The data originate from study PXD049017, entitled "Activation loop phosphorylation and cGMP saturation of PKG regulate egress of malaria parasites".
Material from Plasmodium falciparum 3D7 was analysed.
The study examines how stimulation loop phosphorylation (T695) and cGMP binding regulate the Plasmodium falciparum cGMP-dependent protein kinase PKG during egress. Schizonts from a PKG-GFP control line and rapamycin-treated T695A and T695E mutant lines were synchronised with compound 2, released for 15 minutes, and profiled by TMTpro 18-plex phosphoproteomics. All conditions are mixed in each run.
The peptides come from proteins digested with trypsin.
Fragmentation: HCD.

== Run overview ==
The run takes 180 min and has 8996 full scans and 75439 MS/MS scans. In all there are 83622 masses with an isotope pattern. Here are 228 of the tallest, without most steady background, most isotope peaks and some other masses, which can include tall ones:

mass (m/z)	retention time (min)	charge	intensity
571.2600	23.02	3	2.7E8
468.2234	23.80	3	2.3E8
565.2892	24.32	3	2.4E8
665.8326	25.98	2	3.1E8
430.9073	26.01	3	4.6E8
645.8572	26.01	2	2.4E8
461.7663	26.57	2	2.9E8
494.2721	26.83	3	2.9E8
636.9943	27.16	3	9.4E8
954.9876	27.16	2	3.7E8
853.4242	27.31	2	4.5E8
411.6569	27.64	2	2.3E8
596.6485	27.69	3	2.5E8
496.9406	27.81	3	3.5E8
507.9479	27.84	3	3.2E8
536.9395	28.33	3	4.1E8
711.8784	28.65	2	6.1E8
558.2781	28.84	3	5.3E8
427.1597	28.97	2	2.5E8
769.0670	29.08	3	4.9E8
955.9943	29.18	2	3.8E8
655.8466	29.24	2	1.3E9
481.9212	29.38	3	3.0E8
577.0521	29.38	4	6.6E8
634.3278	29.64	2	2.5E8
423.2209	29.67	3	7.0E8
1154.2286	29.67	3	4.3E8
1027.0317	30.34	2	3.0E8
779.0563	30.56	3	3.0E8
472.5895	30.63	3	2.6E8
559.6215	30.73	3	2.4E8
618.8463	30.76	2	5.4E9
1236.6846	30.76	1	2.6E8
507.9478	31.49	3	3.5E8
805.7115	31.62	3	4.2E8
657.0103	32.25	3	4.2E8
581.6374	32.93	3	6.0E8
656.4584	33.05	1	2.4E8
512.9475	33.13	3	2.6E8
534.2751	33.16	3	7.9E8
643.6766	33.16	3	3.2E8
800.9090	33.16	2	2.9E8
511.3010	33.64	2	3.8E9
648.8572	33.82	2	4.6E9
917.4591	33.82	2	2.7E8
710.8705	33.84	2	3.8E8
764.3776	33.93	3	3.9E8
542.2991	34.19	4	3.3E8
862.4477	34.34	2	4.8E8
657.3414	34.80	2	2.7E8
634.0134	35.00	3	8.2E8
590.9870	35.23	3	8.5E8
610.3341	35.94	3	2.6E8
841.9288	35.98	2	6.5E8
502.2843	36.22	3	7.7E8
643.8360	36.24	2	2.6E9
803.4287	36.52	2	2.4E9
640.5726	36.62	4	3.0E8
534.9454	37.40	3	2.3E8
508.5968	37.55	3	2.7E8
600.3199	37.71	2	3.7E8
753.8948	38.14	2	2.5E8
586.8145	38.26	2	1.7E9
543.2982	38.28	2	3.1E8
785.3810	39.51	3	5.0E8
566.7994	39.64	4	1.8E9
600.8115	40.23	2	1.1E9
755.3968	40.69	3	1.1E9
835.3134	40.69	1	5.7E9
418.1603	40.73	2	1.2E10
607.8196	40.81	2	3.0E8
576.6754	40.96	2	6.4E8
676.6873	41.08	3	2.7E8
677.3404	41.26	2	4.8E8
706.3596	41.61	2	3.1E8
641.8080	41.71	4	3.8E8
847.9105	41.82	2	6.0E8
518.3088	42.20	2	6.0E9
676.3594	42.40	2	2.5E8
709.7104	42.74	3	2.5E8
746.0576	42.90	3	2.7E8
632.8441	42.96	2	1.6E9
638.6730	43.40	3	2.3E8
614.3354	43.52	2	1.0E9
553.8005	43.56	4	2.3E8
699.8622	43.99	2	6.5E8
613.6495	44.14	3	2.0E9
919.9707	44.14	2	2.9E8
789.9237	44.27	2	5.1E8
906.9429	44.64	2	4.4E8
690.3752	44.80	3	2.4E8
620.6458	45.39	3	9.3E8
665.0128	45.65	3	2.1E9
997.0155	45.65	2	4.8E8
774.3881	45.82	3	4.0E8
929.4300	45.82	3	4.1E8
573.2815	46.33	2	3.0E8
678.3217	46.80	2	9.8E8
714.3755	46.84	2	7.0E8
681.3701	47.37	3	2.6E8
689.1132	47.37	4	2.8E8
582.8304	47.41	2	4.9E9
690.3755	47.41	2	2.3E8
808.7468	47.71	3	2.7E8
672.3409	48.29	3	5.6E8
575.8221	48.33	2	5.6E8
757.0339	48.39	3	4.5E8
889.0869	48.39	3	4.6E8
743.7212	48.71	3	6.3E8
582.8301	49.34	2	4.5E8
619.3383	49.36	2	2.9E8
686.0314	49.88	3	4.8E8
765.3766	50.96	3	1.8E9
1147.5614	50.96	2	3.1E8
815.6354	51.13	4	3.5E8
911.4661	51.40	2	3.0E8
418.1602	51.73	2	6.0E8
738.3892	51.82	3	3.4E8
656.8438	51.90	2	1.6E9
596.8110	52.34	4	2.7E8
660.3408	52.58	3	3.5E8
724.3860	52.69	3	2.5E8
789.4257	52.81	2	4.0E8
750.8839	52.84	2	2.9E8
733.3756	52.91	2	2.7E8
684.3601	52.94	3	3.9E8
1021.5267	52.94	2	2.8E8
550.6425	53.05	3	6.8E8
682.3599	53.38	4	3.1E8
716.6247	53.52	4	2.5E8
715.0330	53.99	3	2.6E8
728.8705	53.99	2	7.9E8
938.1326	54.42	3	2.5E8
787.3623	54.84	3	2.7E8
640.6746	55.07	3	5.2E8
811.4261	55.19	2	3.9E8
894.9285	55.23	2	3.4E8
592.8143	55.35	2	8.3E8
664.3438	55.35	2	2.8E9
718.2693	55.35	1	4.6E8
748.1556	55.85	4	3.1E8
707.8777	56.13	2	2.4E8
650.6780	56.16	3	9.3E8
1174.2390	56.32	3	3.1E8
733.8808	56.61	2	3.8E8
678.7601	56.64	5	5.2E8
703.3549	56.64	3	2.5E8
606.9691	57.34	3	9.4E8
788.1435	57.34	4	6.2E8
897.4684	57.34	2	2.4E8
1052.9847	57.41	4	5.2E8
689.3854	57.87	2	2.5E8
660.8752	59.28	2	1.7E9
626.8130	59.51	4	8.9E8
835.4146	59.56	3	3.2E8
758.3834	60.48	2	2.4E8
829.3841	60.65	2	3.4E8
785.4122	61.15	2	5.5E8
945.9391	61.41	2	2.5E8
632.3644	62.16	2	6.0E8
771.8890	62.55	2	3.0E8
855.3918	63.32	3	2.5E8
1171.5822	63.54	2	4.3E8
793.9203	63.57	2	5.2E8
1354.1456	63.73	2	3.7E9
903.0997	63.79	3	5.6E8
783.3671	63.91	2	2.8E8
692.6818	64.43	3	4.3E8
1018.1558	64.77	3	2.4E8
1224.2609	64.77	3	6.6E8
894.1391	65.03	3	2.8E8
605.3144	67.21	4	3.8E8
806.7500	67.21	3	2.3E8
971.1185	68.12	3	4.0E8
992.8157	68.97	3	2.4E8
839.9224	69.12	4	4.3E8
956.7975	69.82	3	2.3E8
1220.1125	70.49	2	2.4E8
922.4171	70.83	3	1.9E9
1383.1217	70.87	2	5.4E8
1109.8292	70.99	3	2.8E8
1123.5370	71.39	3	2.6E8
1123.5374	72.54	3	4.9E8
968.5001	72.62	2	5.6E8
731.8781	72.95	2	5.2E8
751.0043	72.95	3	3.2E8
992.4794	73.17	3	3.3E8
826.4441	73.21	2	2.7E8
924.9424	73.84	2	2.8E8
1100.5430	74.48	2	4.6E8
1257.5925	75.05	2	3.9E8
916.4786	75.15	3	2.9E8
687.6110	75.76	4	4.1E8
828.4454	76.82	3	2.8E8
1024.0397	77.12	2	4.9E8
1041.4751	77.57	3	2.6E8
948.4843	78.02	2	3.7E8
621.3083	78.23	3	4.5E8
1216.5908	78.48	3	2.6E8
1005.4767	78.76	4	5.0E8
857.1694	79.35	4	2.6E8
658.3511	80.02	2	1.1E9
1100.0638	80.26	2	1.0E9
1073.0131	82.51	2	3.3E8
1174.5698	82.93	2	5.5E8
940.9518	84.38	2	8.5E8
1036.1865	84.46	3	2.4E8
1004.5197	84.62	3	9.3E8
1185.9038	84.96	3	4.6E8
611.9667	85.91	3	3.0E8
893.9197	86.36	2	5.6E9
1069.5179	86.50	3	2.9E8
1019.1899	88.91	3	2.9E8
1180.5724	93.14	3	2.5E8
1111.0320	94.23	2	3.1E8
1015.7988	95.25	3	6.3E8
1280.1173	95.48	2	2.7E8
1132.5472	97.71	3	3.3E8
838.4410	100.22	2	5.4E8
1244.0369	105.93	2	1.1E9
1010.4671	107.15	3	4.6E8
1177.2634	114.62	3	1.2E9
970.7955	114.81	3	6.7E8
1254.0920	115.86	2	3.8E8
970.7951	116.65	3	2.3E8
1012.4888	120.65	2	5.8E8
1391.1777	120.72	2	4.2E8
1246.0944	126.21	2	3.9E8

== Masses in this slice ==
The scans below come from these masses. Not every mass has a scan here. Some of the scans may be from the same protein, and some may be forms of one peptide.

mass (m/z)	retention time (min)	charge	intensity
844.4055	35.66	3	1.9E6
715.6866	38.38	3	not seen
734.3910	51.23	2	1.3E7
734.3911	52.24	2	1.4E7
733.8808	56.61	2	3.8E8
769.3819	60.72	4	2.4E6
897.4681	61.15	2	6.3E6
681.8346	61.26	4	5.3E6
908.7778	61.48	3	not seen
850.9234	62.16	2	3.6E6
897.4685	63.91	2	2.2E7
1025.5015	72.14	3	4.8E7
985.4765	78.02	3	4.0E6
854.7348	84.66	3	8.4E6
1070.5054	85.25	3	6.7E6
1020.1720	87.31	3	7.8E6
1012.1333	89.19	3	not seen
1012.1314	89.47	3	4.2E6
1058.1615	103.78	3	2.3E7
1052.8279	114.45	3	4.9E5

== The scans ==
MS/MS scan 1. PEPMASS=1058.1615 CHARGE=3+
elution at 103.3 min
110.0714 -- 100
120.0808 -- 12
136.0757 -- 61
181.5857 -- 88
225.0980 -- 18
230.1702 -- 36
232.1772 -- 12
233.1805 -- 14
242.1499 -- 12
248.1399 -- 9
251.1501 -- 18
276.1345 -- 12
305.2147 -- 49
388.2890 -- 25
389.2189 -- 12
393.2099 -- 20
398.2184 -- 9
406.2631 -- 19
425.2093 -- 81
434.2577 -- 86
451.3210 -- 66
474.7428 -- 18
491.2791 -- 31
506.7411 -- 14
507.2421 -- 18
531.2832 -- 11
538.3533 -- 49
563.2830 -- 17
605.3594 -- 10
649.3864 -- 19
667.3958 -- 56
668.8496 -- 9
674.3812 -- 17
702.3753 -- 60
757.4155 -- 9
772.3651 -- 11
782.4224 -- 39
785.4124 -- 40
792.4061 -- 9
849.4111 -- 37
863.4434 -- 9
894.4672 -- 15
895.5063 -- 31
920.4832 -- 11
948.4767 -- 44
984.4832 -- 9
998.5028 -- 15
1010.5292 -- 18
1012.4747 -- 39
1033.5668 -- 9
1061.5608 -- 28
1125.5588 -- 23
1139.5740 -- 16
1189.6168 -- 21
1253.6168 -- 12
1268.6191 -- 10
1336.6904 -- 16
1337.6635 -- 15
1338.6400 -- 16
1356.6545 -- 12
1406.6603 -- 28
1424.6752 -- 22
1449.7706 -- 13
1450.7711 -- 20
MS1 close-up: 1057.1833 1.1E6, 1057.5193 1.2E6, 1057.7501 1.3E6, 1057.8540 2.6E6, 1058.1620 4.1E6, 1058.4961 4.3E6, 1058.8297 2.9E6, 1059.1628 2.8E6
Likeliest peptide: [+304.2071]-EGPNM[+15.9949]YIQFLHSS[+79.9663]EEDIDESK[+304.2071]
Probability correct: 0.75
Other contenders: [+304.2071]-EGPNM[+15.9949]YIQFLHS[+79.9663]SEEDIDESK[+304.2071] [0.25]
Marked peaks, assuming the first:
y1: 451.3210
y2: 538.3533
y3: 667.3958
y4: 782.4224
y5: 895.5063
y6: 1010.5292
y7: 1139.5740
y8: 1268.6191
b1: 434.2577
b2: 491.2791
b4: 702.3753
b5: 849.4111
b6: 1012.4747
b7: 1125.5588
b8: 1253.6168
y3-H2O: 649.3864
y10-H3PO4: 1424.6752
b5-CH4SO: 785.4124
b6-CH4SO: 948.4767
b7-CH4SO: 1061.5608
b8-CH4SO: 1189.6168
b9-CH4SO: 1336.6904
b10-CH4SO: 1449.7706
a1: 406.2631
a4: 674.3812
a6: 984.4832
internal-HS: 225.0980
internal-IQ: 242.1499
internal-QF-CO: 248.1399
internal-LH: 251.1501
internal-QF: 276.1345
internal-IQF: 389.2189
internal-FLH: 398.2184
immonium H: 110.0714
immonium F: 120.0808
immonium Y: 136.0757
tag ion: 305.2147
b10-CH4SO 13C: 1450.7711

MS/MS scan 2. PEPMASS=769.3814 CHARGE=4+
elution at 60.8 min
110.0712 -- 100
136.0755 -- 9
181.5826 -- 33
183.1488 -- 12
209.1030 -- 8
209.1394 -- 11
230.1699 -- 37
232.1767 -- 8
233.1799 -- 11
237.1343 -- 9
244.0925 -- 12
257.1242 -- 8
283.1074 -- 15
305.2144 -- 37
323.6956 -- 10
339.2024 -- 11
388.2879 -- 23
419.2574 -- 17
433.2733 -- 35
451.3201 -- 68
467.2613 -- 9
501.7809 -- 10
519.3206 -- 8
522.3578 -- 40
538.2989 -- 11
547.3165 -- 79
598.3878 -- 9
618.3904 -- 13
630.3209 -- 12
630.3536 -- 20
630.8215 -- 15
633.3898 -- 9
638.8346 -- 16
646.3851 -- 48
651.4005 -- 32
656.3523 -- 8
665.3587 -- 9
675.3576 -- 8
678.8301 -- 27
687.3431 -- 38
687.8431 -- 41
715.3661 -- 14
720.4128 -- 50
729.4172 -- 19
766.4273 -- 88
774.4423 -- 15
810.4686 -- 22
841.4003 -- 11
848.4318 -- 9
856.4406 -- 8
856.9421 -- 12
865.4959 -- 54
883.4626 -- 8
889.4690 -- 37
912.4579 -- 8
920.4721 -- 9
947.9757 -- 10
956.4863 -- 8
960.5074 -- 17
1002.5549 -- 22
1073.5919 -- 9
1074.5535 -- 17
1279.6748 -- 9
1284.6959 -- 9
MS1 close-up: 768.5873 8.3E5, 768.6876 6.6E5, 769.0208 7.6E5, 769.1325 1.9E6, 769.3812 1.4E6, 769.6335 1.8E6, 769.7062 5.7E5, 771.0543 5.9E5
Likeliest peptide: [+304.2071]-QNVQDANM[+15.9949]FS[+79.9663]PIQQAHVDEAK[+304.2071]
Probability correct: 0.99
Marked peaks:
y1: 451.3201
y2: 522.3578
y3: 651.4005
y4: 766.4273
y5: 865.4959
y6: 1002.5549
y6²⁺: 501.7809
y7: 1073.5919
y9²⁺: 665.3587
b1: 433.2733
b2: 547.3165
b3: 646.3851
b4: 774.4423
b5: 889.4690
b6: 960.5074
b7: 1074.5535
y3-H2O: 633.3898
y9-H2O²⁺: 656.3523
a2: 519.3206
a3: 618.3904
internal-AH: 209.1030
internal-HV-CO: 209.1394
internal-HV: 237.1343
internal-QD: 244.0925
internal-QQ: 257.1242
internal-PIQ: 339.2024
internal-PIQQ: 467.2613
internal-PIQQA: 538.2989
internal-PIQQAH: 675.3576
immonium H: 110.0712
tag ion: 305.2144

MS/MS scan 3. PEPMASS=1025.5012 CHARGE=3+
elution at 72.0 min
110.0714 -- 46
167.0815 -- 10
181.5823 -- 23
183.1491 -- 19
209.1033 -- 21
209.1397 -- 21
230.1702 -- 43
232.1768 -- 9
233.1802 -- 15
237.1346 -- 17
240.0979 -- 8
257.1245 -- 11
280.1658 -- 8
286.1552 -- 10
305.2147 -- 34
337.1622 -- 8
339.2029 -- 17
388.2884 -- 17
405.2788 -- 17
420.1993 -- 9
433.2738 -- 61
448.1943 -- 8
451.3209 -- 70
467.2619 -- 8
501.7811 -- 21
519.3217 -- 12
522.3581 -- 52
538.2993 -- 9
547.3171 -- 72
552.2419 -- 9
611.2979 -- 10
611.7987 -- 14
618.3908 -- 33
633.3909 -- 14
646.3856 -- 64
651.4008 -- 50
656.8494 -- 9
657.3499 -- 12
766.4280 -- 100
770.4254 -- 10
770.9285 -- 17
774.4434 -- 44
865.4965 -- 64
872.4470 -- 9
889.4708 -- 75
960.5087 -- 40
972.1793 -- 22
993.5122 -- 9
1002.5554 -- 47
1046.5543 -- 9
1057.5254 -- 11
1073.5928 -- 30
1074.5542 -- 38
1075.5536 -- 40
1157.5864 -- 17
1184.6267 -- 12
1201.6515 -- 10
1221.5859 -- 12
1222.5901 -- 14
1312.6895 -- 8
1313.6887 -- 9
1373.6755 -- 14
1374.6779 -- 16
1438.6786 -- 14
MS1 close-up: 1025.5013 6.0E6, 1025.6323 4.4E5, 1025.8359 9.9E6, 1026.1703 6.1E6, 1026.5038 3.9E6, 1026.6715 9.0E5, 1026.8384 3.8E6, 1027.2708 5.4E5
Same neutral mass as scan 2, in a different charge state, but 11 min later. Recurring here: that scan's y1, y2, y3, y4, y5, y6, y6²⁺ and y7.
Likeliest peptide: [+304.2071]-QNVQDANM[+15.9949]FS[+79.9663]PIQQAHVDEAK[+304.2071]
Probability correct: 0.99
Marked peaks:
y1: 451.3209
y2: 522.3581
y3: 651.4008
y4: 766.4280
y5: 865.4965
y6: 1002.5554
y6²⁺: 501.7811
y7: 1073.5928
y8: 1201.6515
y11²⁺: 770.4254
b1: 433.2738
b2: 547.3171
b3: 646.3856
b4: 774.4434
b5: 889.4708
b6: 960.5087
b7: 1074.5542
b8: 1221.5859
y3-H2O: 633.3909
y8-NH3: 1184.6267
y9-NH3: 1312.6895
y9-NH3²⁺: 656.8494
b5-NH3: 872.4470
b7-NH3: 1057.5254
b8-CH4SO: 1157.5864
a1: 405.2788
a2: 519.3217
a3: 618.3908
a7: 1046.5543
internal-AH: 209.1033
internal-HV-CO: 209.1397
internal-HV: 237.1346
internal-QQ: 257.1245
internal-QAH: 337.1622
internal-PIQ: 339.2029
internal-PIQQ: 467.2619
internal-PIQQA: 538.2993
immonium H: 110.0714
tag ion: 305.2147
y9-NH3²⁺ 13C: 657.3499
y11²⁺ 13C: 770.9285
b7 13C: 1075.5536
b8 13C: 1222.5901
y9-NH3 13C: 1313.6887

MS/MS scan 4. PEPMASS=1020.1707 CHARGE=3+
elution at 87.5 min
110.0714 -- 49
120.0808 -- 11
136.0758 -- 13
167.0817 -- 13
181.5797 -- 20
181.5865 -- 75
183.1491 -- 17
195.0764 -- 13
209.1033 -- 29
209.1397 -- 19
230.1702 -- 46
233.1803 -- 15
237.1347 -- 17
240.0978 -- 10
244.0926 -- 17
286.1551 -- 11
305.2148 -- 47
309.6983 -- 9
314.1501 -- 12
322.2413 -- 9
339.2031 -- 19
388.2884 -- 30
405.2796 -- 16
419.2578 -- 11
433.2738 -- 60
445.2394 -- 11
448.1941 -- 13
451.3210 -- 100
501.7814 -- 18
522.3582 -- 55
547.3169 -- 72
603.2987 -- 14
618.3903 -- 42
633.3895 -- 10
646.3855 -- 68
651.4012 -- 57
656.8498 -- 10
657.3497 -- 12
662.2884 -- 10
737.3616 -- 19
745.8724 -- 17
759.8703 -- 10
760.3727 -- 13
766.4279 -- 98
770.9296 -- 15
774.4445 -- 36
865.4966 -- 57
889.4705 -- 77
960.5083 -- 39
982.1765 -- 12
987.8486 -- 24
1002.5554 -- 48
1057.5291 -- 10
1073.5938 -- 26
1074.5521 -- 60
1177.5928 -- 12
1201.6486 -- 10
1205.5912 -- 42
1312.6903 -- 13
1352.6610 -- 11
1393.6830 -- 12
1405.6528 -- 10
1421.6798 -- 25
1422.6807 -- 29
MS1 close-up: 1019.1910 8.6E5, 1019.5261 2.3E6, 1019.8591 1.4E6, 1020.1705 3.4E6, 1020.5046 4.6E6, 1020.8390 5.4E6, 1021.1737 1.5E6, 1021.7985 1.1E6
Relative to scan 3, the neutral mass is about 15.99 Da lighter. Shared peaks include that scan's y2, y3, y4, y5, y6, y6²⁺, y7 and y8. Shifted by that mass: that scan's b8 to 1205.5912.
Likeliest peptide: [+304.2071]-QNVQDANMFS[+79.9663]PIQQAHVDEAK[+304.2071]
Probability correct: 0.99
Marked peaks:
y1: 451.3210
y2: 522.3582
y3: 651.4012
y4: 766.4279
y5: 865.4966
y6: 1002.5554
y6²⁺: 501.7814
y7: 1073.5938
y8: 1201.6486
b1: 433.2738
b2: 547.3169
b3: 646.3855
b4: 774.4445
b5: 889.4705
b6: 960.5083
b7: 1074.5521
b8: 1205.5912
b9: 1352.6610
y3-H2O: 633.3895
y9-NH3: 1312.6903
y9-NH3²⁺: 656.8498
b7-NH3: 1057.5291
b10-H3PO4: 1421.6798
a1: 405.2796
a3: 618.3903
a8: 1177.5928
internal-AH: 209.1033
internal-HV-CO: 209.1397
internal-HV: 237.1347
internal-QD: 244.0926
internal-PIQ: 339.2031
immonium H: 110.0714
immonium F: 120.0808
tag ion: 305.2148
y9-NH3²⁺ 13C: 657.3497
b10-H3PO4 13C: 1422.6807

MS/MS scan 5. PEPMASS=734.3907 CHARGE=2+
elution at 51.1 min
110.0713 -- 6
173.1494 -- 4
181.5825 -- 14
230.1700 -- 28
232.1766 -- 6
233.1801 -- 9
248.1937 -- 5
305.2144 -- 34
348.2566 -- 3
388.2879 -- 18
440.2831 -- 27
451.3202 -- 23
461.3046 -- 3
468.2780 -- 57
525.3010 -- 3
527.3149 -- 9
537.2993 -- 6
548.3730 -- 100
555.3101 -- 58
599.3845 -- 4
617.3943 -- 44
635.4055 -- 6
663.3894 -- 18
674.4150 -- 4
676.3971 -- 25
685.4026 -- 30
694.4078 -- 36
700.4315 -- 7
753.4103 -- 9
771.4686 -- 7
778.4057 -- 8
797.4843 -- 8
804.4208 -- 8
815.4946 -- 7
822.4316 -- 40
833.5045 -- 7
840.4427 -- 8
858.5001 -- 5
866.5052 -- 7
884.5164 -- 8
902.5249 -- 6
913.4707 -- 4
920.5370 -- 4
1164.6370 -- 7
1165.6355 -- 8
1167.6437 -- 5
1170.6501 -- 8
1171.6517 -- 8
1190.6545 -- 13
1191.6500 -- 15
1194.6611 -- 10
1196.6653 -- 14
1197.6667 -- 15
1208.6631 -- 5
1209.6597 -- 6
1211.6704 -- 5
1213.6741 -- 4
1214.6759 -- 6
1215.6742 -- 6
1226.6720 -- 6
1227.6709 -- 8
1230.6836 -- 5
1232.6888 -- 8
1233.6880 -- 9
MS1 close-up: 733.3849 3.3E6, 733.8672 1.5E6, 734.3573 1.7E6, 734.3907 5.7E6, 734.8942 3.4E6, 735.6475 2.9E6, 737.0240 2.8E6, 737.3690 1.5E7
Likeliest peptide: [+304.2071]-YSPTS[+79.9663]PK[+304.2071]
Probability correct: 0.98
Marked peaks:
y1: 451.3202
y2: 548.3730
y5: 913.4707
b1: 468.2780
b2: 555.3101
b4: 753.4103
y3-H3PO4: 617.3943
y5-H3PO4: 815.4946
y6-H3PO4: 902.5249
b2-H2O: 537.2993
b5-H3PO4: 822.4316
a1: 440.2831
a2: 527.3149
precursor-H3PO4²⁺: 685.4026
tag ion: 305.2144

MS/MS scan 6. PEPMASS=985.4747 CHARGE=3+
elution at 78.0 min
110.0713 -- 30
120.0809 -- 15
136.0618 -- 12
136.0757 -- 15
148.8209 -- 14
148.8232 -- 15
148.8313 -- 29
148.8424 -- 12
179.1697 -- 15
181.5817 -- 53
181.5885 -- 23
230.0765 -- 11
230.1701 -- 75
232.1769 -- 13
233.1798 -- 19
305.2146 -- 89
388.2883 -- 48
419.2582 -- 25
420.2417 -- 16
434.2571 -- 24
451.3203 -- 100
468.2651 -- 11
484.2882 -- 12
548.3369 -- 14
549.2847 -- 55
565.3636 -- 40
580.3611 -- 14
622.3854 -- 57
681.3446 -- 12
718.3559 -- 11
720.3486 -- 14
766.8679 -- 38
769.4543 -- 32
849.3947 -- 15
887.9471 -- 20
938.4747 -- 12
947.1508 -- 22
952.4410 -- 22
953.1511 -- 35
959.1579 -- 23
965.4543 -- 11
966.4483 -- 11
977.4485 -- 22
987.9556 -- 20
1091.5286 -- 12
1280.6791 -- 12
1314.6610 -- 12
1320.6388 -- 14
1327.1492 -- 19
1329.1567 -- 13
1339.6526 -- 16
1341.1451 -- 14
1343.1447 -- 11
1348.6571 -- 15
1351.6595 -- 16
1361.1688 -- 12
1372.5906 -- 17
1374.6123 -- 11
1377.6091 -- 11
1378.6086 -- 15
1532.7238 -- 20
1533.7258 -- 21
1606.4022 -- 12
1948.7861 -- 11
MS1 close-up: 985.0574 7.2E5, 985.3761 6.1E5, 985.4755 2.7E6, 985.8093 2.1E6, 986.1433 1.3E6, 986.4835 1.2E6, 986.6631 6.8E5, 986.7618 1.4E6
Likeliest peptide: [+304.2071]-EDGNEGALRGGGDSNTS[+79.9663]ALFGNK[+304.2071]
Probability correct: 0.70
Other contenders: [+304.2071]-EDGNEGALRGGGDSNT[+79.9663]SALFGNK[+304.2071] [0.15]; [+304.2071]-EDGNEGALRGGGDS[+79.9663]NTSALFGNK[+304.2071] [0.10]
Marked peaks, assuming the first:
y1: 451.3203
y2: 565.3636
y3: 622.3854
y4: 769.4543
b1: 434.2571
b2: 549.2847
b4: 720.3486
b5: 849.3947
b7: 977.4485
b13: 1532.7238
b13²⁺: 766.8679
y2-NH3: 548.3369
b17-H3PO4²⁺: 952.4410
b18-H3PO4²⁺: 987.9556
internal-GGD: 230.0765
immonium F: 120.0809
tag ion: 305.2146
b13 13C: 1533.7258

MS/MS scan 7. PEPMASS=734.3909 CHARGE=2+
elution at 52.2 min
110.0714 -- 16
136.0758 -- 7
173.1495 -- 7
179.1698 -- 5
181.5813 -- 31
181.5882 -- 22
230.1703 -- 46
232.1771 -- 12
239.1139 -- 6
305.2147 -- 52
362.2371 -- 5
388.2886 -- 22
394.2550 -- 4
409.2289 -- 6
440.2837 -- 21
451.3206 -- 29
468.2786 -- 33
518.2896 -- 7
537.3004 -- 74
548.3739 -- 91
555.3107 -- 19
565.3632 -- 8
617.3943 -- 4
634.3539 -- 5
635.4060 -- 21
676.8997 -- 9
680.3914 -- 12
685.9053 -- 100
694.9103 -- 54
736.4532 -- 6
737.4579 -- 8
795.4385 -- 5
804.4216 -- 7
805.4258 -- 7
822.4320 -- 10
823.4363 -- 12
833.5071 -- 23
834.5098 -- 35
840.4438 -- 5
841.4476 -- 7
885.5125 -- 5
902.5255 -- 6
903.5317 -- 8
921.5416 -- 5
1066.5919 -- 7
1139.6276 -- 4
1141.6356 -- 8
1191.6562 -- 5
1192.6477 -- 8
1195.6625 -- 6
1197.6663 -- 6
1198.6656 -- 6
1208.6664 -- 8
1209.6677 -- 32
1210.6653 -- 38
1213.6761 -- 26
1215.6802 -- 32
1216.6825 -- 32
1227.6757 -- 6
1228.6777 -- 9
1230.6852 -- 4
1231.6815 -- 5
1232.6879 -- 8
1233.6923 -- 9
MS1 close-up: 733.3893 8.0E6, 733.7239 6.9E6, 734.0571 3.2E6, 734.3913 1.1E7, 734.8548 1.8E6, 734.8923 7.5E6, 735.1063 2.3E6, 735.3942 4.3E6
Same precursor as scan 5. A modification may sit on another residue here, which would move the fragments between the two sites. Shared peaks include scan 5's b1, y1 and y2.
Likeliest peptide: [+304.2071]-YS[+79.9663]PTSPK[+304.2071]
Probability correct: 0.99
Marked peaks:
y1: 451.3206
y2: 548.3739
y3: 635.4060
y4: 736.4532
y5: 833.5071
b1: 468.2786
y3-H2O: 617.3943
y6-H3PO4: 902.5255
b2-H3PO4: 537.3004
b3-H3PO4: 634.3539
b5-H3PO4: 822.4320
a1: 440.2837
immonium Y: 136.0758
tag ion: 305.2147

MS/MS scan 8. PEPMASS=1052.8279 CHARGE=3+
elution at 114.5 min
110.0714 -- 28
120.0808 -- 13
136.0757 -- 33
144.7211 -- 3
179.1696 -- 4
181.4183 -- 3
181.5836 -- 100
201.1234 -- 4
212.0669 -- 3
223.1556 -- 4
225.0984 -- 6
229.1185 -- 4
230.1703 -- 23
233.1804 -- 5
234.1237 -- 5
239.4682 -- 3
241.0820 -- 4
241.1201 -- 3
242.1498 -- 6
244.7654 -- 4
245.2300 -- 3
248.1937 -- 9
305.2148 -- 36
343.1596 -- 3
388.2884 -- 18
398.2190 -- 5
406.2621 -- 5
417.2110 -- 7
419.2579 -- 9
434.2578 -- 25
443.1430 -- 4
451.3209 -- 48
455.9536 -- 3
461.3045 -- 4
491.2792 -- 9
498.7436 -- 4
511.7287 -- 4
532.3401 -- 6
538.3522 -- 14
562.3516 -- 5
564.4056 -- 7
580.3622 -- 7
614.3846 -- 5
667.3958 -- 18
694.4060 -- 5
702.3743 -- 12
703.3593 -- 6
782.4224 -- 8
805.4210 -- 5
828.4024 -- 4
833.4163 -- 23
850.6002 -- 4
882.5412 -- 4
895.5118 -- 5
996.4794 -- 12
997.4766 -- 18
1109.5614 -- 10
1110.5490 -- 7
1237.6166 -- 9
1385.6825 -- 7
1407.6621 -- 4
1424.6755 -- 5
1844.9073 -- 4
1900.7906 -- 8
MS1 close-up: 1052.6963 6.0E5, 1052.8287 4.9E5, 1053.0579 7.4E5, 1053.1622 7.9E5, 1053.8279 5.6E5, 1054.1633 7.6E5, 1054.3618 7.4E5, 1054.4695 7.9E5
Likeliest peptide: [+304.2071]-EGPNMYIQFLHSS[+79.9663]EEDIDESK[+304.2071]
Probability correct: 0.55
Other contenders: [+304.2071]-EGPNMYIQFLHS[+79.9663]SEEDIDESK[+304.2071] [0.45]
Marked peaks, assuming the first:
y1: 451.3209
y2: 538.3522
y3: 667.3958
y4: 782.4224
y5: 895.5118
b1: 434.2578
b2: 491.2792
b4: 702.3743
b5: 833.4163
b6: 996.4794
b7: 1109.5614
b8: 1237.6166
y10-H3PO4: 1424.6755
a1: 406.2621
a5: 805.4210
internal-DI-CO: 201.1234
internal-HS: 225.0984
internal-DI: 229.1185
internal-IQ: 242.1498
internal-FLH: 398.2190
immonium H: 110.0714
immonium F: 120.0808
immonium Y: 136.0757
tag ion: 305.2148

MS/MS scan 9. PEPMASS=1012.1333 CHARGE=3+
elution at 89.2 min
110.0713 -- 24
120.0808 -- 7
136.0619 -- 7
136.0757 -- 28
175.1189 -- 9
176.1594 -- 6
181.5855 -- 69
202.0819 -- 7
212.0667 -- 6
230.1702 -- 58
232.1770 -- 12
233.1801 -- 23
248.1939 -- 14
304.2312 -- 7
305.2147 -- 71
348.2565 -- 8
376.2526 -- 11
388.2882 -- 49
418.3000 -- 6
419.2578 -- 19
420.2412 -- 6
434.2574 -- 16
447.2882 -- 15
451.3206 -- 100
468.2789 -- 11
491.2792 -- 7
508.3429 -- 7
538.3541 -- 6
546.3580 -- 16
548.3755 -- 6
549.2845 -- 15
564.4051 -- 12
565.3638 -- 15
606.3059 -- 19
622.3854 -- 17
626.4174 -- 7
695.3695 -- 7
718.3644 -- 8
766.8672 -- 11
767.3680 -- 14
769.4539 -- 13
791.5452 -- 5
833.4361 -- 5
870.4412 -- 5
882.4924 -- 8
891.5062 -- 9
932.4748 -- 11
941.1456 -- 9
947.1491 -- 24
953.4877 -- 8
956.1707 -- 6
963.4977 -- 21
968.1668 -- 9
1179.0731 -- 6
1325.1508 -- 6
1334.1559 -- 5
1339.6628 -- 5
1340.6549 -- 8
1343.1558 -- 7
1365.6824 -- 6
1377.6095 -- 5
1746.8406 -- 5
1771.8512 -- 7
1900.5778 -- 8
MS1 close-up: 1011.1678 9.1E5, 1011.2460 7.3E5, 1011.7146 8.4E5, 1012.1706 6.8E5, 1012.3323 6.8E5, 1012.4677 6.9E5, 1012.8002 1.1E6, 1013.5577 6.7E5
Likeliest peptide: [+304.2071]-EDGNEGALRGGGDS[+79.9663]NTS[+79.9663]ALFGNK[+304.2071]
Probability correct: 0.40
Other contenders: [+304.2071]-EDGNEGALRGGGDSNT[+79.9663]S[+79.9663]ALFGNK[+304.2071] [0.30]; [+304.2071]-EDGNEGALRGGGDS[+79.9663]NT[+79.9663]SALFGNK[+304.2071] [0.20]
Marked peaks, assuming the first:
y1: 451.3206
y2: 565.3638
y3: 622.3854
y4: 769.4539
b1: 434.2574
b2: 549.2845
b3: 606.3059
b13²⁺: 766.8672
immonium F: 120.0808
tag ion: 305.2147
b13²⁺ 13C: 767.3680

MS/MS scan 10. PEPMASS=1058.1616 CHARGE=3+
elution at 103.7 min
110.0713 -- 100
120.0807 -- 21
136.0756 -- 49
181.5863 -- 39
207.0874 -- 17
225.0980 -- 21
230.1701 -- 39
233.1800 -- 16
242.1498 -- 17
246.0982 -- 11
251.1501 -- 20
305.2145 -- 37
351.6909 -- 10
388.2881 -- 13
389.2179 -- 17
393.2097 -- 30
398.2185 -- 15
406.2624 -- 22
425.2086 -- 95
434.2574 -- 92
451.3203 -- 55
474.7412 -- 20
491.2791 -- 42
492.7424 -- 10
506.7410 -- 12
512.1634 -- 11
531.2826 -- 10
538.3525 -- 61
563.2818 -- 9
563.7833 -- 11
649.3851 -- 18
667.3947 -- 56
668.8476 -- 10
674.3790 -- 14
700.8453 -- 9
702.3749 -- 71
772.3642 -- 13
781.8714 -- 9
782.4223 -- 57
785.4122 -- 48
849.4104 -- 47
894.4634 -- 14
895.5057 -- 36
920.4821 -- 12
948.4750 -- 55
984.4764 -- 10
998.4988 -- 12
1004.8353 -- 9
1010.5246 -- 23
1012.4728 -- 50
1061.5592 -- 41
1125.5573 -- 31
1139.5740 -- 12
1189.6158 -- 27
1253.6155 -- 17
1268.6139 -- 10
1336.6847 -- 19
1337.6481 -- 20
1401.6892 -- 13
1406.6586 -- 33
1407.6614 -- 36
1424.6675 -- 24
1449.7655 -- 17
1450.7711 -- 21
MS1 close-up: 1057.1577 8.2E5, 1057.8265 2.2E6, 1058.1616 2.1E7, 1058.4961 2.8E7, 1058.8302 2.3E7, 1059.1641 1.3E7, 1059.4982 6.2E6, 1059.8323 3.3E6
Likeliest peptide: [+304.2071]-EGPNM[+15.9949]YIQFLHSS[+79.9663]EEDIDESK[+304.2071]
Probability correct: 0.85
Other contenders: [+304.2071]-EGPNM[+15.9949]YIQFLHS[+79.9663]SEEDIDESK[+304.2071] [0.15]
Marked peaks, assuming the first:
y1: 451.3203
y2: 538.3525
y3: 667.3947
y4: 782.4223
y5: 895.5057
y6: 1010.5246
y7: 1139.5740
y8: 1268.6139
b1: 434.2574
b2: 491.2791
b4: 702.3749
b5: 849.4104
b6: 1012.4728
b7: 1125.5573
b8: 1253.6155
y3-H2O: 649.3851
y9-H3PO4: 1337.6481
y10-H3PO4: 1424.6675
b5-CH4SO: 785.4122
b6-CH4SO: 948.4750
b7-CH4SO: 1061.5592
b8-CH4SO: 1189.6158
b9-CH4SO: 1336.6847
b10-CH4SO: 1449.7655
a1: 406.2624
a4: 674.3790
a6: 984.4764
internal-HS-H2O: 207.0874
internal-HS: 225.0980
internal-IQ: 242.1498
internal-LH: 251.1501
internal-IQF: 389.2179
internal-FLH: 398.2185
immonium H: 110.0713
immonium F: 120.0807
immonium Y: 136.0756
tag ion: 305.2145
b10-CH4SO 13C: 1450.7711

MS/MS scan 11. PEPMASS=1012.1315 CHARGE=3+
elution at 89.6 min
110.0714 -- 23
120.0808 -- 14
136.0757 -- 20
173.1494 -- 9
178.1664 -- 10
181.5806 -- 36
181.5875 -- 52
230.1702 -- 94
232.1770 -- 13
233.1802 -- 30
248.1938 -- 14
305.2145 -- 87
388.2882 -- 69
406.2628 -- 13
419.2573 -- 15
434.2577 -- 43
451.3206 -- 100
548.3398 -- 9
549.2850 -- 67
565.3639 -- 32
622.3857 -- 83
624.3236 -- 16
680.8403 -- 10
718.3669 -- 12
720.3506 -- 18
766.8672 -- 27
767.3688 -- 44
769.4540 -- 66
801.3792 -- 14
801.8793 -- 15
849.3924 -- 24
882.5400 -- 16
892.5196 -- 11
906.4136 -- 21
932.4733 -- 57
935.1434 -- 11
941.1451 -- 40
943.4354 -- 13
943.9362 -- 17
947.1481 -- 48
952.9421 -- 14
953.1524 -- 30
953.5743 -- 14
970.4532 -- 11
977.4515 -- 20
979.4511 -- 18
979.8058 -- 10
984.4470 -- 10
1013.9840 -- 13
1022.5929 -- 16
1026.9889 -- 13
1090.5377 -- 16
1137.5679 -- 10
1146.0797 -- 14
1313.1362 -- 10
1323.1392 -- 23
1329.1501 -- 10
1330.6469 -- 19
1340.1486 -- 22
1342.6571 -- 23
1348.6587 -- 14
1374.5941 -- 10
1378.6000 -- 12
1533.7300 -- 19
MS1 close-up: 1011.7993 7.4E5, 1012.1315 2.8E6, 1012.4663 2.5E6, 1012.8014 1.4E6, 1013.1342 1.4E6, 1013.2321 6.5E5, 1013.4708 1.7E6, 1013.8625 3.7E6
Likeliest peptide: [+304.2071]-EDGNEGALRGGGDS[+79.9663]NTS[+79.9663]ALFGNK[+304.2071]
Probability correct: 0.90
Marked peaks:
y1: 451.3206
y2: 565.3639
y3: 622.3857
y4: 769.4540
y5: 882.5400
y6: 953.5743
b1: 434.2577
b2: 549.2850
b4: 720.3506
b5: 849.3924
b6: 906.4136
b7: 977.4515
b8: 1090.5377
b11²⁺: 680.8403
b13²⁺: 766.8672
y2-NH3: 548.3398
y7-H3PO4: 1022.5929
b14-H3PO4²⁺: 801.3792
a1: 406.2628
immonium F: 120.0808
tag ion: 305.2145
b13²⁺ 13C: 767.3688
b14-H3PO4²⁺ 13C: 801.8793

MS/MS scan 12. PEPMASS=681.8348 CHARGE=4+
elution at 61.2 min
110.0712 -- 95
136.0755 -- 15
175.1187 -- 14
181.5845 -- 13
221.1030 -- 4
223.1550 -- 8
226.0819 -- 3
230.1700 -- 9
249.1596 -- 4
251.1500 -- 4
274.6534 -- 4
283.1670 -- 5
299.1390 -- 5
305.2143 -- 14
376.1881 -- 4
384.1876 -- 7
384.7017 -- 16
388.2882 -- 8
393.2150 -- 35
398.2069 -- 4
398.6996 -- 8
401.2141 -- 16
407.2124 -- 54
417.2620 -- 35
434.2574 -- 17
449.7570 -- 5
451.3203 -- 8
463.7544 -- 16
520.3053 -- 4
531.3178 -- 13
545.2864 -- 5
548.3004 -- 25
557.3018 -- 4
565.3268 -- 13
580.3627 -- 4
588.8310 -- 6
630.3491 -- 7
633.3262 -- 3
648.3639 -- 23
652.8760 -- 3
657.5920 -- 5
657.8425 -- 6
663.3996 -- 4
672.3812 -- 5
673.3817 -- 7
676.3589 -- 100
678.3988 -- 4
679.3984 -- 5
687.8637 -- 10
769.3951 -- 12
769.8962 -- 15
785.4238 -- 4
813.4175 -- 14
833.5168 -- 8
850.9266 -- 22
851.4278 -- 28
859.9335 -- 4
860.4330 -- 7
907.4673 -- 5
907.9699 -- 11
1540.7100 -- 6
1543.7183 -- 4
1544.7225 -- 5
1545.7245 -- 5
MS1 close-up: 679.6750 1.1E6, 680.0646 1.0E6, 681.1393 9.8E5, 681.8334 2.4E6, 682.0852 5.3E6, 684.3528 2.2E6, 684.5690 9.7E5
Likeliest peptide: [+304.2071]-ENQHIYYDT[+79.9663]DLDK[+304.2071]PER
Probability correct: 0.99
Marked peaks:
y1: 175.1187
y3: 401.2141
y4: 833.5168
y4²⁺: 417.2620
y6²⁺: 531.3178
y7²⁺: 588.8310
b1: 434.2574
b2: 548.3004
b3: 676.3589
b4: 813.4175
b4²⁺: 407.2124
b5²⁺: 463.7544
b6²⁺: 545.2864
y3-NH3: 384.1876
y8-H3PO4²⁺: 630.3491
y9-H3PO4²⁺: 687.8637
y10-H3PO4²⁺: 769.3951
y11-H3PO4²⁺: 850.9266
y12-H3PO4²⁺: 907.4673
b4-H2O²⁺: 398.2069
b4-NH3²⁺: 398.6996
a2: 520.3053
a3: 648.3639
a4: 785.4238
internal-HI-CO: 223.1550
internal-HI: 251.1500
immonium H: 110.0712
immonium Y: 136.0755
tag ion: 305.2143
y10-H3PO4²⁺ 13C: 769.8962
y11-H3PO4²⁺ 13C: 851.4278

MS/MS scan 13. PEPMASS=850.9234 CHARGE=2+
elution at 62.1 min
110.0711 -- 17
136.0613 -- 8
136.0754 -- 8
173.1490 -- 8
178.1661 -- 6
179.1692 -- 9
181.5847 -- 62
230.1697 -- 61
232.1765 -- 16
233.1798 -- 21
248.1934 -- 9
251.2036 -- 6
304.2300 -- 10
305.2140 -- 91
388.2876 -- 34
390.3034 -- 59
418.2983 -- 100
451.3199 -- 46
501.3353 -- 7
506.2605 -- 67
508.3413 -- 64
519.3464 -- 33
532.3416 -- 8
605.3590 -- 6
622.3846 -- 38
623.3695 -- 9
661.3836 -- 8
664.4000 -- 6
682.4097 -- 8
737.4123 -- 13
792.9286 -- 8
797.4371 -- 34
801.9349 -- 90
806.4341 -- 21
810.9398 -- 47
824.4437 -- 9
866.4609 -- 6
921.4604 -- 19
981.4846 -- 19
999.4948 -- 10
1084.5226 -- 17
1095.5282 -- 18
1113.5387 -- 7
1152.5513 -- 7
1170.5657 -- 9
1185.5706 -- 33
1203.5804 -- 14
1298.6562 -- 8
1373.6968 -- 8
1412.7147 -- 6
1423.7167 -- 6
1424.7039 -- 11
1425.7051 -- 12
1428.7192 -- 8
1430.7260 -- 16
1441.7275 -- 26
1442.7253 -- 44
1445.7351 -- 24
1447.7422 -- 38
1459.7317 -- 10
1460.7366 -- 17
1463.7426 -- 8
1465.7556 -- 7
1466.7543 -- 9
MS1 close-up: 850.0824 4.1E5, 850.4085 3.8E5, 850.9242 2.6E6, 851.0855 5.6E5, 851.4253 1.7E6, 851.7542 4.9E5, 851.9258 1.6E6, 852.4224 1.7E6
Likeliest peptide: [+304.2071]-ITYDS[+79.9663]DNGK[+304.2071]
Probability correct: 0.99
Marked peaks:
y1: 451.3199
y2: 508.3413
y3: 622.3846
y4: 737.4123
b1: 418.2983
b2: 519.3464
b3: 682.4097
b4: 797.4371
y3-NH3: 605.3590
y5-H3PO4: 806.4341
y6-H3PO4: 921.4604
y7-H3PO4: 1084.5226
y8-H3PO4: 1185.5706
b2-H2O: 501.3353
b3-H2O: 664.4000
b5-H3PO4: 866.4609
b6-H3PO4: 981.4846
b7-H3PO4: 1095.5282
b8-H3PO4: 1152.5513
a1: 390.3034
precursor-H3PO4²⁺: 801.9349
immonium Y: 136.0754
tag ion: 305.2140

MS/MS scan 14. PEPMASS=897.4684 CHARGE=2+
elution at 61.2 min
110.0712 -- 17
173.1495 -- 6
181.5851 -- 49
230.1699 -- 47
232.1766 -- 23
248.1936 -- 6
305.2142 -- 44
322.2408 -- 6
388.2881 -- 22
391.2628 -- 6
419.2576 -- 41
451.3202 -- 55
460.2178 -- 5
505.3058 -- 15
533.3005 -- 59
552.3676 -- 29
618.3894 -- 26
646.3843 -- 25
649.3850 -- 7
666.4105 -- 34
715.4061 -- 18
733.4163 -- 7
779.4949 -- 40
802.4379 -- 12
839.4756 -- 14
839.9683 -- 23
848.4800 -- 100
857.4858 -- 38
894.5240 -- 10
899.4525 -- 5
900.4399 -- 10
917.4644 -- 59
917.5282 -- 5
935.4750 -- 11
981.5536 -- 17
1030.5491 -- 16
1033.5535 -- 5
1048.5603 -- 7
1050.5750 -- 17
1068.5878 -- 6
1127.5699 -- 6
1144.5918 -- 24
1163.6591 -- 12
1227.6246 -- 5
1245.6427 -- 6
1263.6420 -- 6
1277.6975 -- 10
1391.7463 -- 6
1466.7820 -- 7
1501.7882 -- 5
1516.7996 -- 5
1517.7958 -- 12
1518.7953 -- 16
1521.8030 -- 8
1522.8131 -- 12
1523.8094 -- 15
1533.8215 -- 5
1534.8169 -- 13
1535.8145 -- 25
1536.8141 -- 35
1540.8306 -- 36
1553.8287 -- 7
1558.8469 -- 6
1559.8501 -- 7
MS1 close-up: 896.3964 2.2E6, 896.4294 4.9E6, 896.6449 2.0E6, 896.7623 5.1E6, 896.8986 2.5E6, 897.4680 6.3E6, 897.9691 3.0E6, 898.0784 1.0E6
Likeliest peptide: [+304.2071]-NNIS[+79.9663]SDINTK[+304.2071]
Probability correct: 0.65
Other contenders: [+304.2071]-NNISS[+79.9663]DINTK[+304.2071] [0.35]
Marked peaks, assuming the first:
y1: 451.3202
y2: 552.3676
y3: 666.4105
y4: 779.4949
y5: 894.5240
y6: 981.5536
b1: 419.2576
b2: 533.3005
b3: 646.3843
y3-NH3: 649.3850
y7-H3PO4: 1050.5750
y8-H3PO4: 1163.6591
y9-H3PO4: 1277.6975
b4-H3PO4: 715.4061
b5-H3PO4: 802.4379
b6-H3PO4: 917.4644
b7-H3PO4: 1030.5491
b8-H3PO4: 1144.5918
b9-H3PO4: 1245.6427
a1: 391.2628
a2: 505.3058
a3: 618.3894
precursor-H3PO4²⁺: 848.4800
tag ion: 305.2142

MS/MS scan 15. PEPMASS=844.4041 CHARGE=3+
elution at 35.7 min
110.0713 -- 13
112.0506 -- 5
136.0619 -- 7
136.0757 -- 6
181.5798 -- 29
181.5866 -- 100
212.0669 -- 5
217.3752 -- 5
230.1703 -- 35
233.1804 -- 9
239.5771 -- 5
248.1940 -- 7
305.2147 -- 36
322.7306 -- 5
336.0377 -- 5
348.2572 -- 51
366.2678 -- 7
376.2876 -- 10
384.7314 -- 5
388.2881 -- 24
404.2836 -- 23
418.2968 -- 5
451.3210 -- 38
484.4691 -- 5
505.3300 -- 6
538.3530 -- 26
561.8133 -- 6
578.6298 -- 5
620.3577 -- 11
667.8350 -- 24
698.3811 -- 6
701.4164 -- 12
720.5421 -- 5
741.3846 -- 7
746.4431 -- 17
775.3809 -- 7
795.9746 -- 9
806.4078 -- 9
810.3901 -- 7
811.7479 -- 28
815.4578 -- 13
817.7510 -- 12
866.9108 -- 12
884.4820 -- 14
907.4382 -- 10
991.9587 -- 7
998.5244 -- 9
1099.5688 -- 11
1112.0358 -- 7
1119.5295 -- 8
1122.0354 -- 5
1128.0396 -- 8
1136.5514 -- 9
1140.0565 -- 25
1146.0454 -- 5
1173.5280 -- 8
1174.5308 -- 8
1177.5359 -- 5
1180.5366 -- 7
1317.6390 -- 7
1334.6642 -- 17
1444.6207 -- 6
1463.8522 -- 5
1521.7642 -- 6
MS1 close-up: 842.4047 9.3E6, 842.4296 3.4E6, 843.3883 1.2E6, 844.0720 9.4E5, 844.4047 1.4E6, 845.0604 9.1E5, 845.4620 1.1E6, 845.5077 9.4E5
Likeliest peptide: [+304.2071]-VTDRNNTNDTNS[+79.9663]NYSK[+304.2071]
Probability correct: 0.99
Marked peaks:
y1: 451.3210
y2: 538.3530
y3: 701.4164
y4: 815.4578
b1: 404.2836
b2: 505.3300
b3: 620.3577
b9: 1334.6642
b9²⁺: 667.8350
b11²⁺: 775.3809
y5-H3PO4: 884.4820
y6-H3PO4: 998.5244
y7-H3PO4: 1099.5688
y13-H3PO4²⁺: 907.4382
b9-NH3: 1317.6390
b13-H3PO4²⁺: 866.9108
b15-H3PO4²⁺: 991.9587
a1: 376.2876
precursor-H3PO4³⁺: 811.7479
immonium Y: 136.0757
tag ion: 305.2147

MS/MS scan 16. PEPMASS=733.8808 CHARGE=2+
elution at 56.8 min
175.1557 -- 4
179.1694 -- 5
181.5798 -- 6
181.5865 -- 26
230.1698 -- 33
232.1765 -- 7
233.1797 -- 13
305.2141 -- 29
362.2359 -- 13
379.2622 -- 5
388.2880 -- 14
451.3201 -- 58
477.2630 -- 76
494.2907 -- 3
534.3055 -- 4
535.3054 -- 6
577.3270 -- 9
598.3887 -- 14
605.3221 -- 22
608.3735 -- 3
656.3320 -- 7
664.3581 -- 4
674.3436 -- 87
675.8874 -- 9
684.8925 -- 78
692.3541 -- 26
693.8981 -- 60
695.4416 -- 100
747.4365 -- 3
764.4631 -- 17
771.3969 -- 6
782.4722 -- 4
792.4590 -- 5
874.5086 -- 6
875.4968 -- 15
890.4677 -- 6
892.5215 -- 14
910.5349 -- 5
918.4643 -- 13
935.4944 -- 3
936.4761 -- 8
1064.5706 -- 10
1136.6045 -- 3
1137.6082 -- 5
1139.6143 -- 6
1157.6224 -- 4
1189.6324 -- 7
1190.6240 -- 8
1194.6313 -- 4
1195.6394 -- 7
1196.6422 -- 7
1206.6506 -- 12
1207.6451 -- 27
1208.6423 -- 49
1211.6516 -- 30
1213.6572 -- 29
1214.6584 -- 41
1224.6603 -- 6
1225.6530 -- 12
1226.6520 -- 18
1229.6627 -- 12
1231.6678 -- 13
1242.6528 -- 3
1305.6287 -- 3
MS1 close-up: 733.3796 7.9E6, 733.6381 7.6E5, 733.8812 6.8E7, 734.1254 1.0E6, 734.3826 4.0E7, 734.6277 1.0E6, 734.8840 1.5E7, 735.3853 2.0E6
Likeliest peptide: [+304.2071]-GDQS[+79.9663]PFK[+304.2071]
Probability correct: 0.99
Marked peaks:
y1: 451.3201
y2: 598.3887
y3: 695.4416
b1: 362.2359
b2: 477.2630
b3: 605.3221
y4-H3PO4: 764.4631
y5-H3PO4: 892.5215
b4-H3PO4: 674.3436
b5-H3PO4: 771.3969
b6-H3PO4: 918.4643
a3: 577.3270
precursor-H3PO4²⁺: 684.8925
tag ion: 305.2141

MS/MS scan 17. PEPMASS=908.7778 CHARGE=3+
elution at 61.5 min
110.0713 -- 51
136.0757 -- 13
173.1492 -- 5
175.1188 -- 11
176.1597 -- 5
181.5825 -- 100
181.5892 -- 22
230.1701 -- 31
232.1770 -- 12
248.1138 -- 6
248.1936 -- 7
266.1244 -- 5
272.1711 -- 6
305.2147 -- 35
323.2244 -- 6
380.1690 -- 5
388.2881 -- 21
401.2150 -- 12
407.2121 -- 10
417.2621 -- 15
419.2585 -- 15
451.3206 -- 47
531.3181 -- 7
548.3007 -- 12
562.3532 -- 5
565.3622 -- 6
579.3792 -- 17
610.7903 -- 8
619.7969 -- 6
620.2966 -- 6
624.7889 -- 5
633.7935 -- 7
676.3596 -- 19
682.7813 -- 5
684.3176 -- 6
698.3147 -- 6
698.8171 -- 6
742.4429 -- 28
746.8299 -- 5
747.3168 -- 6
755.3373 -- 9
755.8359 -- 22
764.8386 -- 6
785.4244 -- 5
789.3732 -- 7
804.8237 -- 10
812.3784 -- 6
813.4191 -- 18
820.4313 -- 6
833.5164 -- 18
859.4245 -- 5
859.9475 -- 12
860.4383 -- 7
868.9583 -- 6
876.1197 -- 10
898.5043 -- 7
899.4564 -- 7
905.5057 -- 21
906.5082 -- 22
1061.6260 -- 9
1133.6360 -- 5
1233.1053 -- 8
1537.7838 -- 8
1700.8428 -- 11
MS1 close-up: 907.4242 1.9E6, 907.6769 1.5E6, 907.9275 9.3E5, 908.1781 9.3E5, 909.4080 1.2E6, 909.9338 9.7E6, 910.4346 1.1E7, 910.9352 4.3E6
The same neutral mass as scan 12, in a different charge state and at about the same time. Shared peaks include scan 12's b3, b4, b4²⁺, y1, y3, y4, y4²⁺ and y6²⁺.
Likeliest peptide: [+304.2071]-ENQHIYYDT[+79.9663]DLDK[+304.2071]PER
Probability correct: 0.85
Other contenders: [+304.2071]-ENQHIYY[+79.9663]DTDLDK[+304.2071]PER [0.05]
Marked peaks, assuming the first:
y1: 175.1188
y3: 401.2150
y4: 833.5164
y4²⁺: 417.2621
y6: 1061.6260
y6²⁺: 531.3181
b2: 548.3007
b3: 676.3596
b4: 813.4191
b4²⁺: 407.2121
y10-H3PO4: 1537.7838
y11-H3PO4: 1700.8428
a4: 785.4244
precursor-H3PO4³⁺: 876.1197
internal-NQH: 380.1690
immonium H: 110.0713
immonium Y: 136.0757
tag ion: 305.2147

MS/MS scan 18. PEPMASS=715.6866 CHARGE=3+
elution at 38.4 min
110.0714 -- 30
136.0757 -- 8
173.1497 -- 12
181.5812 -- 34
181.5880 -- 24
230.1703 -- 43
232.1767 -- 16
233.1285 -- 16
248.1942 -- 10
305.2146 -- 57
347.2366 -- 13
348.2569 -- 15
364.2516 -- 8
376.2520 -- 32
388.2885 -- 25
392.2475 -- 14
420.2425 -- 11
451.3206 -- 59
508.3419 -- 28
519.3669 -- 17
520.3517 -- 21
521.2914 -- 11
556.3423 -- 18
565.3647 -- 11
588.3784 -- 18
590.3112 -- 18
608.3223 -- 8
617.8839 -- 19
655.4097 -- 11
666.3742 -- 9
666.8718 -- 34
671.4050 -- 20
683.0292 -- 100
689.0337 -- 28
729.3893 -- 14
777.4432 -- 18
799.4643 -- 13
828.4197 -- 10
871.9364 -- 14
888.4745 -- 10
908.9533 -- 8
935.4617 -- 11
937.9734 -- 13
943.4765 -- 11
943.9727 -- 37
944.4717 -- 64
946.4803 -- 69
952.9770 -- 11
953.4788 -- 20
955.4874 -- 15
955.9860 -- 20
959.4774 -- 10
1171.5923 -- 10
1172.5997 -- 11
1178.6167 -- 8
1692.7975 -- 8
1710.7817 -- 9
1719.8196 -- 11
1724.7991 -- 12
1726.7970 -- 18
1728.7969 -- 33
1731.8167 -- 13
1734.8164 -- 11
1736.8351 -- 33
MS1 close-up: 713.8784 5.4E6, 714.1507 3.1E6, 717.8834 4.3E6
Likeliest peptide: [+304.2071]-SES[+79.9663]GGTTGERGSGFK[+304.2071]
Probability correct: 0.45
Other contenders: [+304.2071]-SESGGT[+79.9663]TGERGSGFK[+304.2071] [0.30]; [+304.2071]-SESGGTT[+79.9663]GERGSGFK[+304.2071] [0.10]
Marked peaks, assuming the first:
y1: 451.3206
y3: 655.4097
y5: 799.4643
y12²⁺: 729.3893
b1: 392.2475
b2: 521.2914
y14-H3PO4²⁺: 828.4197
b3-H3PO4: 590.3112
a1: 364.2516
precursor-H3PO4³⁺: 683.0292
tag ion: 305.2146

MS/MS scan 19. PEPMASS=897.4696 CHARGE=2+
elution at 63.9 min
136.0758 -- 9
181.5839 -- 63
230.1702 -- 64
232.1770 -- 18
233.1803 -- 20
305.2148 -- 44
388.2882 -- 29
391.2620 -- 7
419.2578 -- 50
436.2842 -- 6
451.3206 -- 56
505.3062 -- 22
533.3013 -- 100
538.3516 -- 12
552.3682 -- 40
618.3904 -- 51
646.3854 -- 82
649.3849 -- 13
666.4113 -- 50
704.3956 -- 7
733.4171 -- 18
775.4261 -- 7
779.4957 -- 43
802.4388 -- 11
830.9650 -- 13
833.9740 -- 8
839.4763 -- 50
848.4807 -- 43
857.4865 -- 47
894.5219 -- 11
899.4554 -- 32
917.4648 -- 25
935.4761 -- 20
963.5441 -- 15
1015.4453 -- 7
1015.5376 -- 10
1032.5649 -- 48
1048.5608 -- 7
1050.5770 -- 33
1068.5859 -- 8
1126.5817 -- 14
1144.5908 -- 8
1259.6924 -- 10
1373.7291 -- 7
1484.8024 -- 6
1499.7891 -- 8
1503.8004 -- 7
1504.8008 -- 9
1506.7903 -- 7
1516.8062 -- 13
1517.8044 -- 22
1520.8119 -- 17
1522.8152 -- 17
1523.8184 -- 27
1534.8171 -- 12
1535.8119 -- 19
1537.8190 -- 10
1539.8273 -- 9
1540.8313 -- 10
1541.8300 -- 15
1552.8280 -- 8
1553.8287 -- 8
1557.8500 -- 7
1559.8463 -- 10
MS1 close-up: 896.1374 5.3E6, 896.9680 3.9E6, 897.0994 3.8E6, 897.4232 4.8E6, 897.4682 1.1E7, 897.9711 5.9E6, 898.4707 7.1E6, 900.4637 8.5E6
Likeliest peptide: [+304.2071]-NNISS[+79.9663]DINTK[+304.2071]
Probability correct: 0.99
Marked peaks:
y1: 451.3206
y2: 552.3682
y3: 666.4113
y4: 779.4957
y5: 894.5219
b1: 419.2578
b2: 533.3013
b3: 646.3854
b4: 733.4171
b6: 1015.4453
y3-NH3: 649.3849
y6-H3PO4: 963.5441
y7-H3PO4: 1050.5770
b5-H3PO4: 802.4388
b6-H3PO4: 917.4648
b8-H3PO4: 1144.5908
a1: 391.2620
a2: 505.3062
a3: 618.3904
precursor-H3PO4²⁺: 848.4807
tag ion: 305.2148

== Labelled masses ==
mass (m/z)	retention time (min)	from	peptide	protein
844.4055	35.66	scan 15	[+304.2071]-VTDRNNTNDTNS[+79.9663]NYSK[+304.2071]	High mobility group protein B3, putative (Q8I5Y7)
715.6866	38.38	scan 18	[+304.2071]-SES[+79.9663]GGTTGERGSGFK[+304.2071] (site uncertain)	High mobility group protein B3, putative (Q8I5Y7)
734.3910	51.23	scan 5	[+304.2071]-YSPTS[+79.9663]PK[+304.2071]	DNA-directed RNA polymerase subunit (O77375)
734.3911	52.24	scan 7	[+304.2071]-YS[+79.9663]PTSPK[+304.2071]	DNA-directed RNA polymerase subunit (O77375)
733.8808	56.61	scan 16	[+304.2071]-GDQS[+79.9663]PFK[+304.2071]	DNA-directed RNA polymerase subunit (O77375)
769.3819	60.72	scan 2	[+304.2071]-QNVQDANM[+15.9949]FS[+79.9663]PIQQAHVDEAK[+304.2071]	DNA-directed RNA polymerase subunit (O77375)
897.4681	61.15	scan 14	[+304.2071]-NNIS[+79.9663]SDINTK[+304.2071] (site uncertain)	DNA-directed RNA polymerase subunit (O77375)
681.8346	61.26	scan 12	[+304.2071]-ENQHIYYDT[+79.9663]DLDK[+304.2071]PER	High mobility group protein B3, putative (Q8I5Y7)
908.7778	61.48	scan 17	[+304.2071]-ENQHIYYDT[+79.9663]DLDK[+304.2071]PER (site uncertain)	High mobility group protein B3, putative (Q8I5Y7)
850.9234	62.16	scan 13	[+304.2071]-ITYDS[+79.9663]DNGK[+304.2071]	DNA-directed RNA polymerase subunit (O77375)
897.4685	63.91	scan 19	[+304.2071]-NNISS[+79.9663]DINTK[+304.2071]	DNA-directed RNA polymerase subunit (O77375)
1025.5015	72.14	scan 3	[+304.2071]-QNVQDANM[+15.9949]FS[+79.9663]PIQQAHVDEAK[+304.2071]	DNA-directed RNA polymerase subunit (O77375)
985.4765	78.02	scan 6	[+304.2071]-EDGNEGALRGGGDSNTS[+79.9663]ALFGNK[+304.2071] (site uncertain)	DNA-directed RNA polymerase subunit (O77375)
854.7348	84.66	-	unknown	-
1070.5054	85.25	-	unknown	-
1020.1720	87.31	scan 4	[+304.2071]-QNVQDANMFS[+79.9663]PIQQAHVDEAK[+304.2071]	DNA-directed RNA polymerase subunit (O77375)
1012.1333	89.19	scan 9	[+304.2071]-EDGNEGALRGGGDS[+79.9663]NTS[+79.9663]ALFGNK[+304.2071] (site uncertain)	DNA-directed RNA polymerase subunit (O77375)
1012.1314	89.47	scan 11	[+304.2071]-EDGNEGALRGGGDS[+79.9663]NTS[+79.9663]ALFGNK[+304.2071]	DNA-directed RNA polymerase subunit (O77375)
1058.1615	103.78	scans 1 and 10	[+304.2071]-EGPNM[+15.9949]YIQFLHSS[+79.9663]EEDIDESK[+304.2071] (site uncertain)	DNA-directed RNA polymerase subunit (O77375)
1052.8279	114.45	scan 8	[+304.2071]-EGPNMYIQFLHSS[+79.9663]EEDIDESK[+304.2071] (site uncertain)	DNA-directed RNA polymerase subunit (O77375)

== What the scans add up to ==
- Scans 1, 2, 3, 4, 5, 6, 7, 8, 9, 10, 11, 13, 14, 16 and 19: 7 peptides of DNA-directed RNA polymerase subunit (PF3D7_0318200, O77375). These scans cover residues 213-233, 1220-1226, 1646-1655, 1707-1729, 1897-1905, 2263-2269 and 2416-2436 of its 2457 residues.
- Scans 12, 15, 17 and 18: 3 peptides of High mobility group protein B3, putative (PF3D7_1205800, Q8I5Y7). These scans cover residues 274-289, 963-977 and 1869-1884 of its 2284 residues.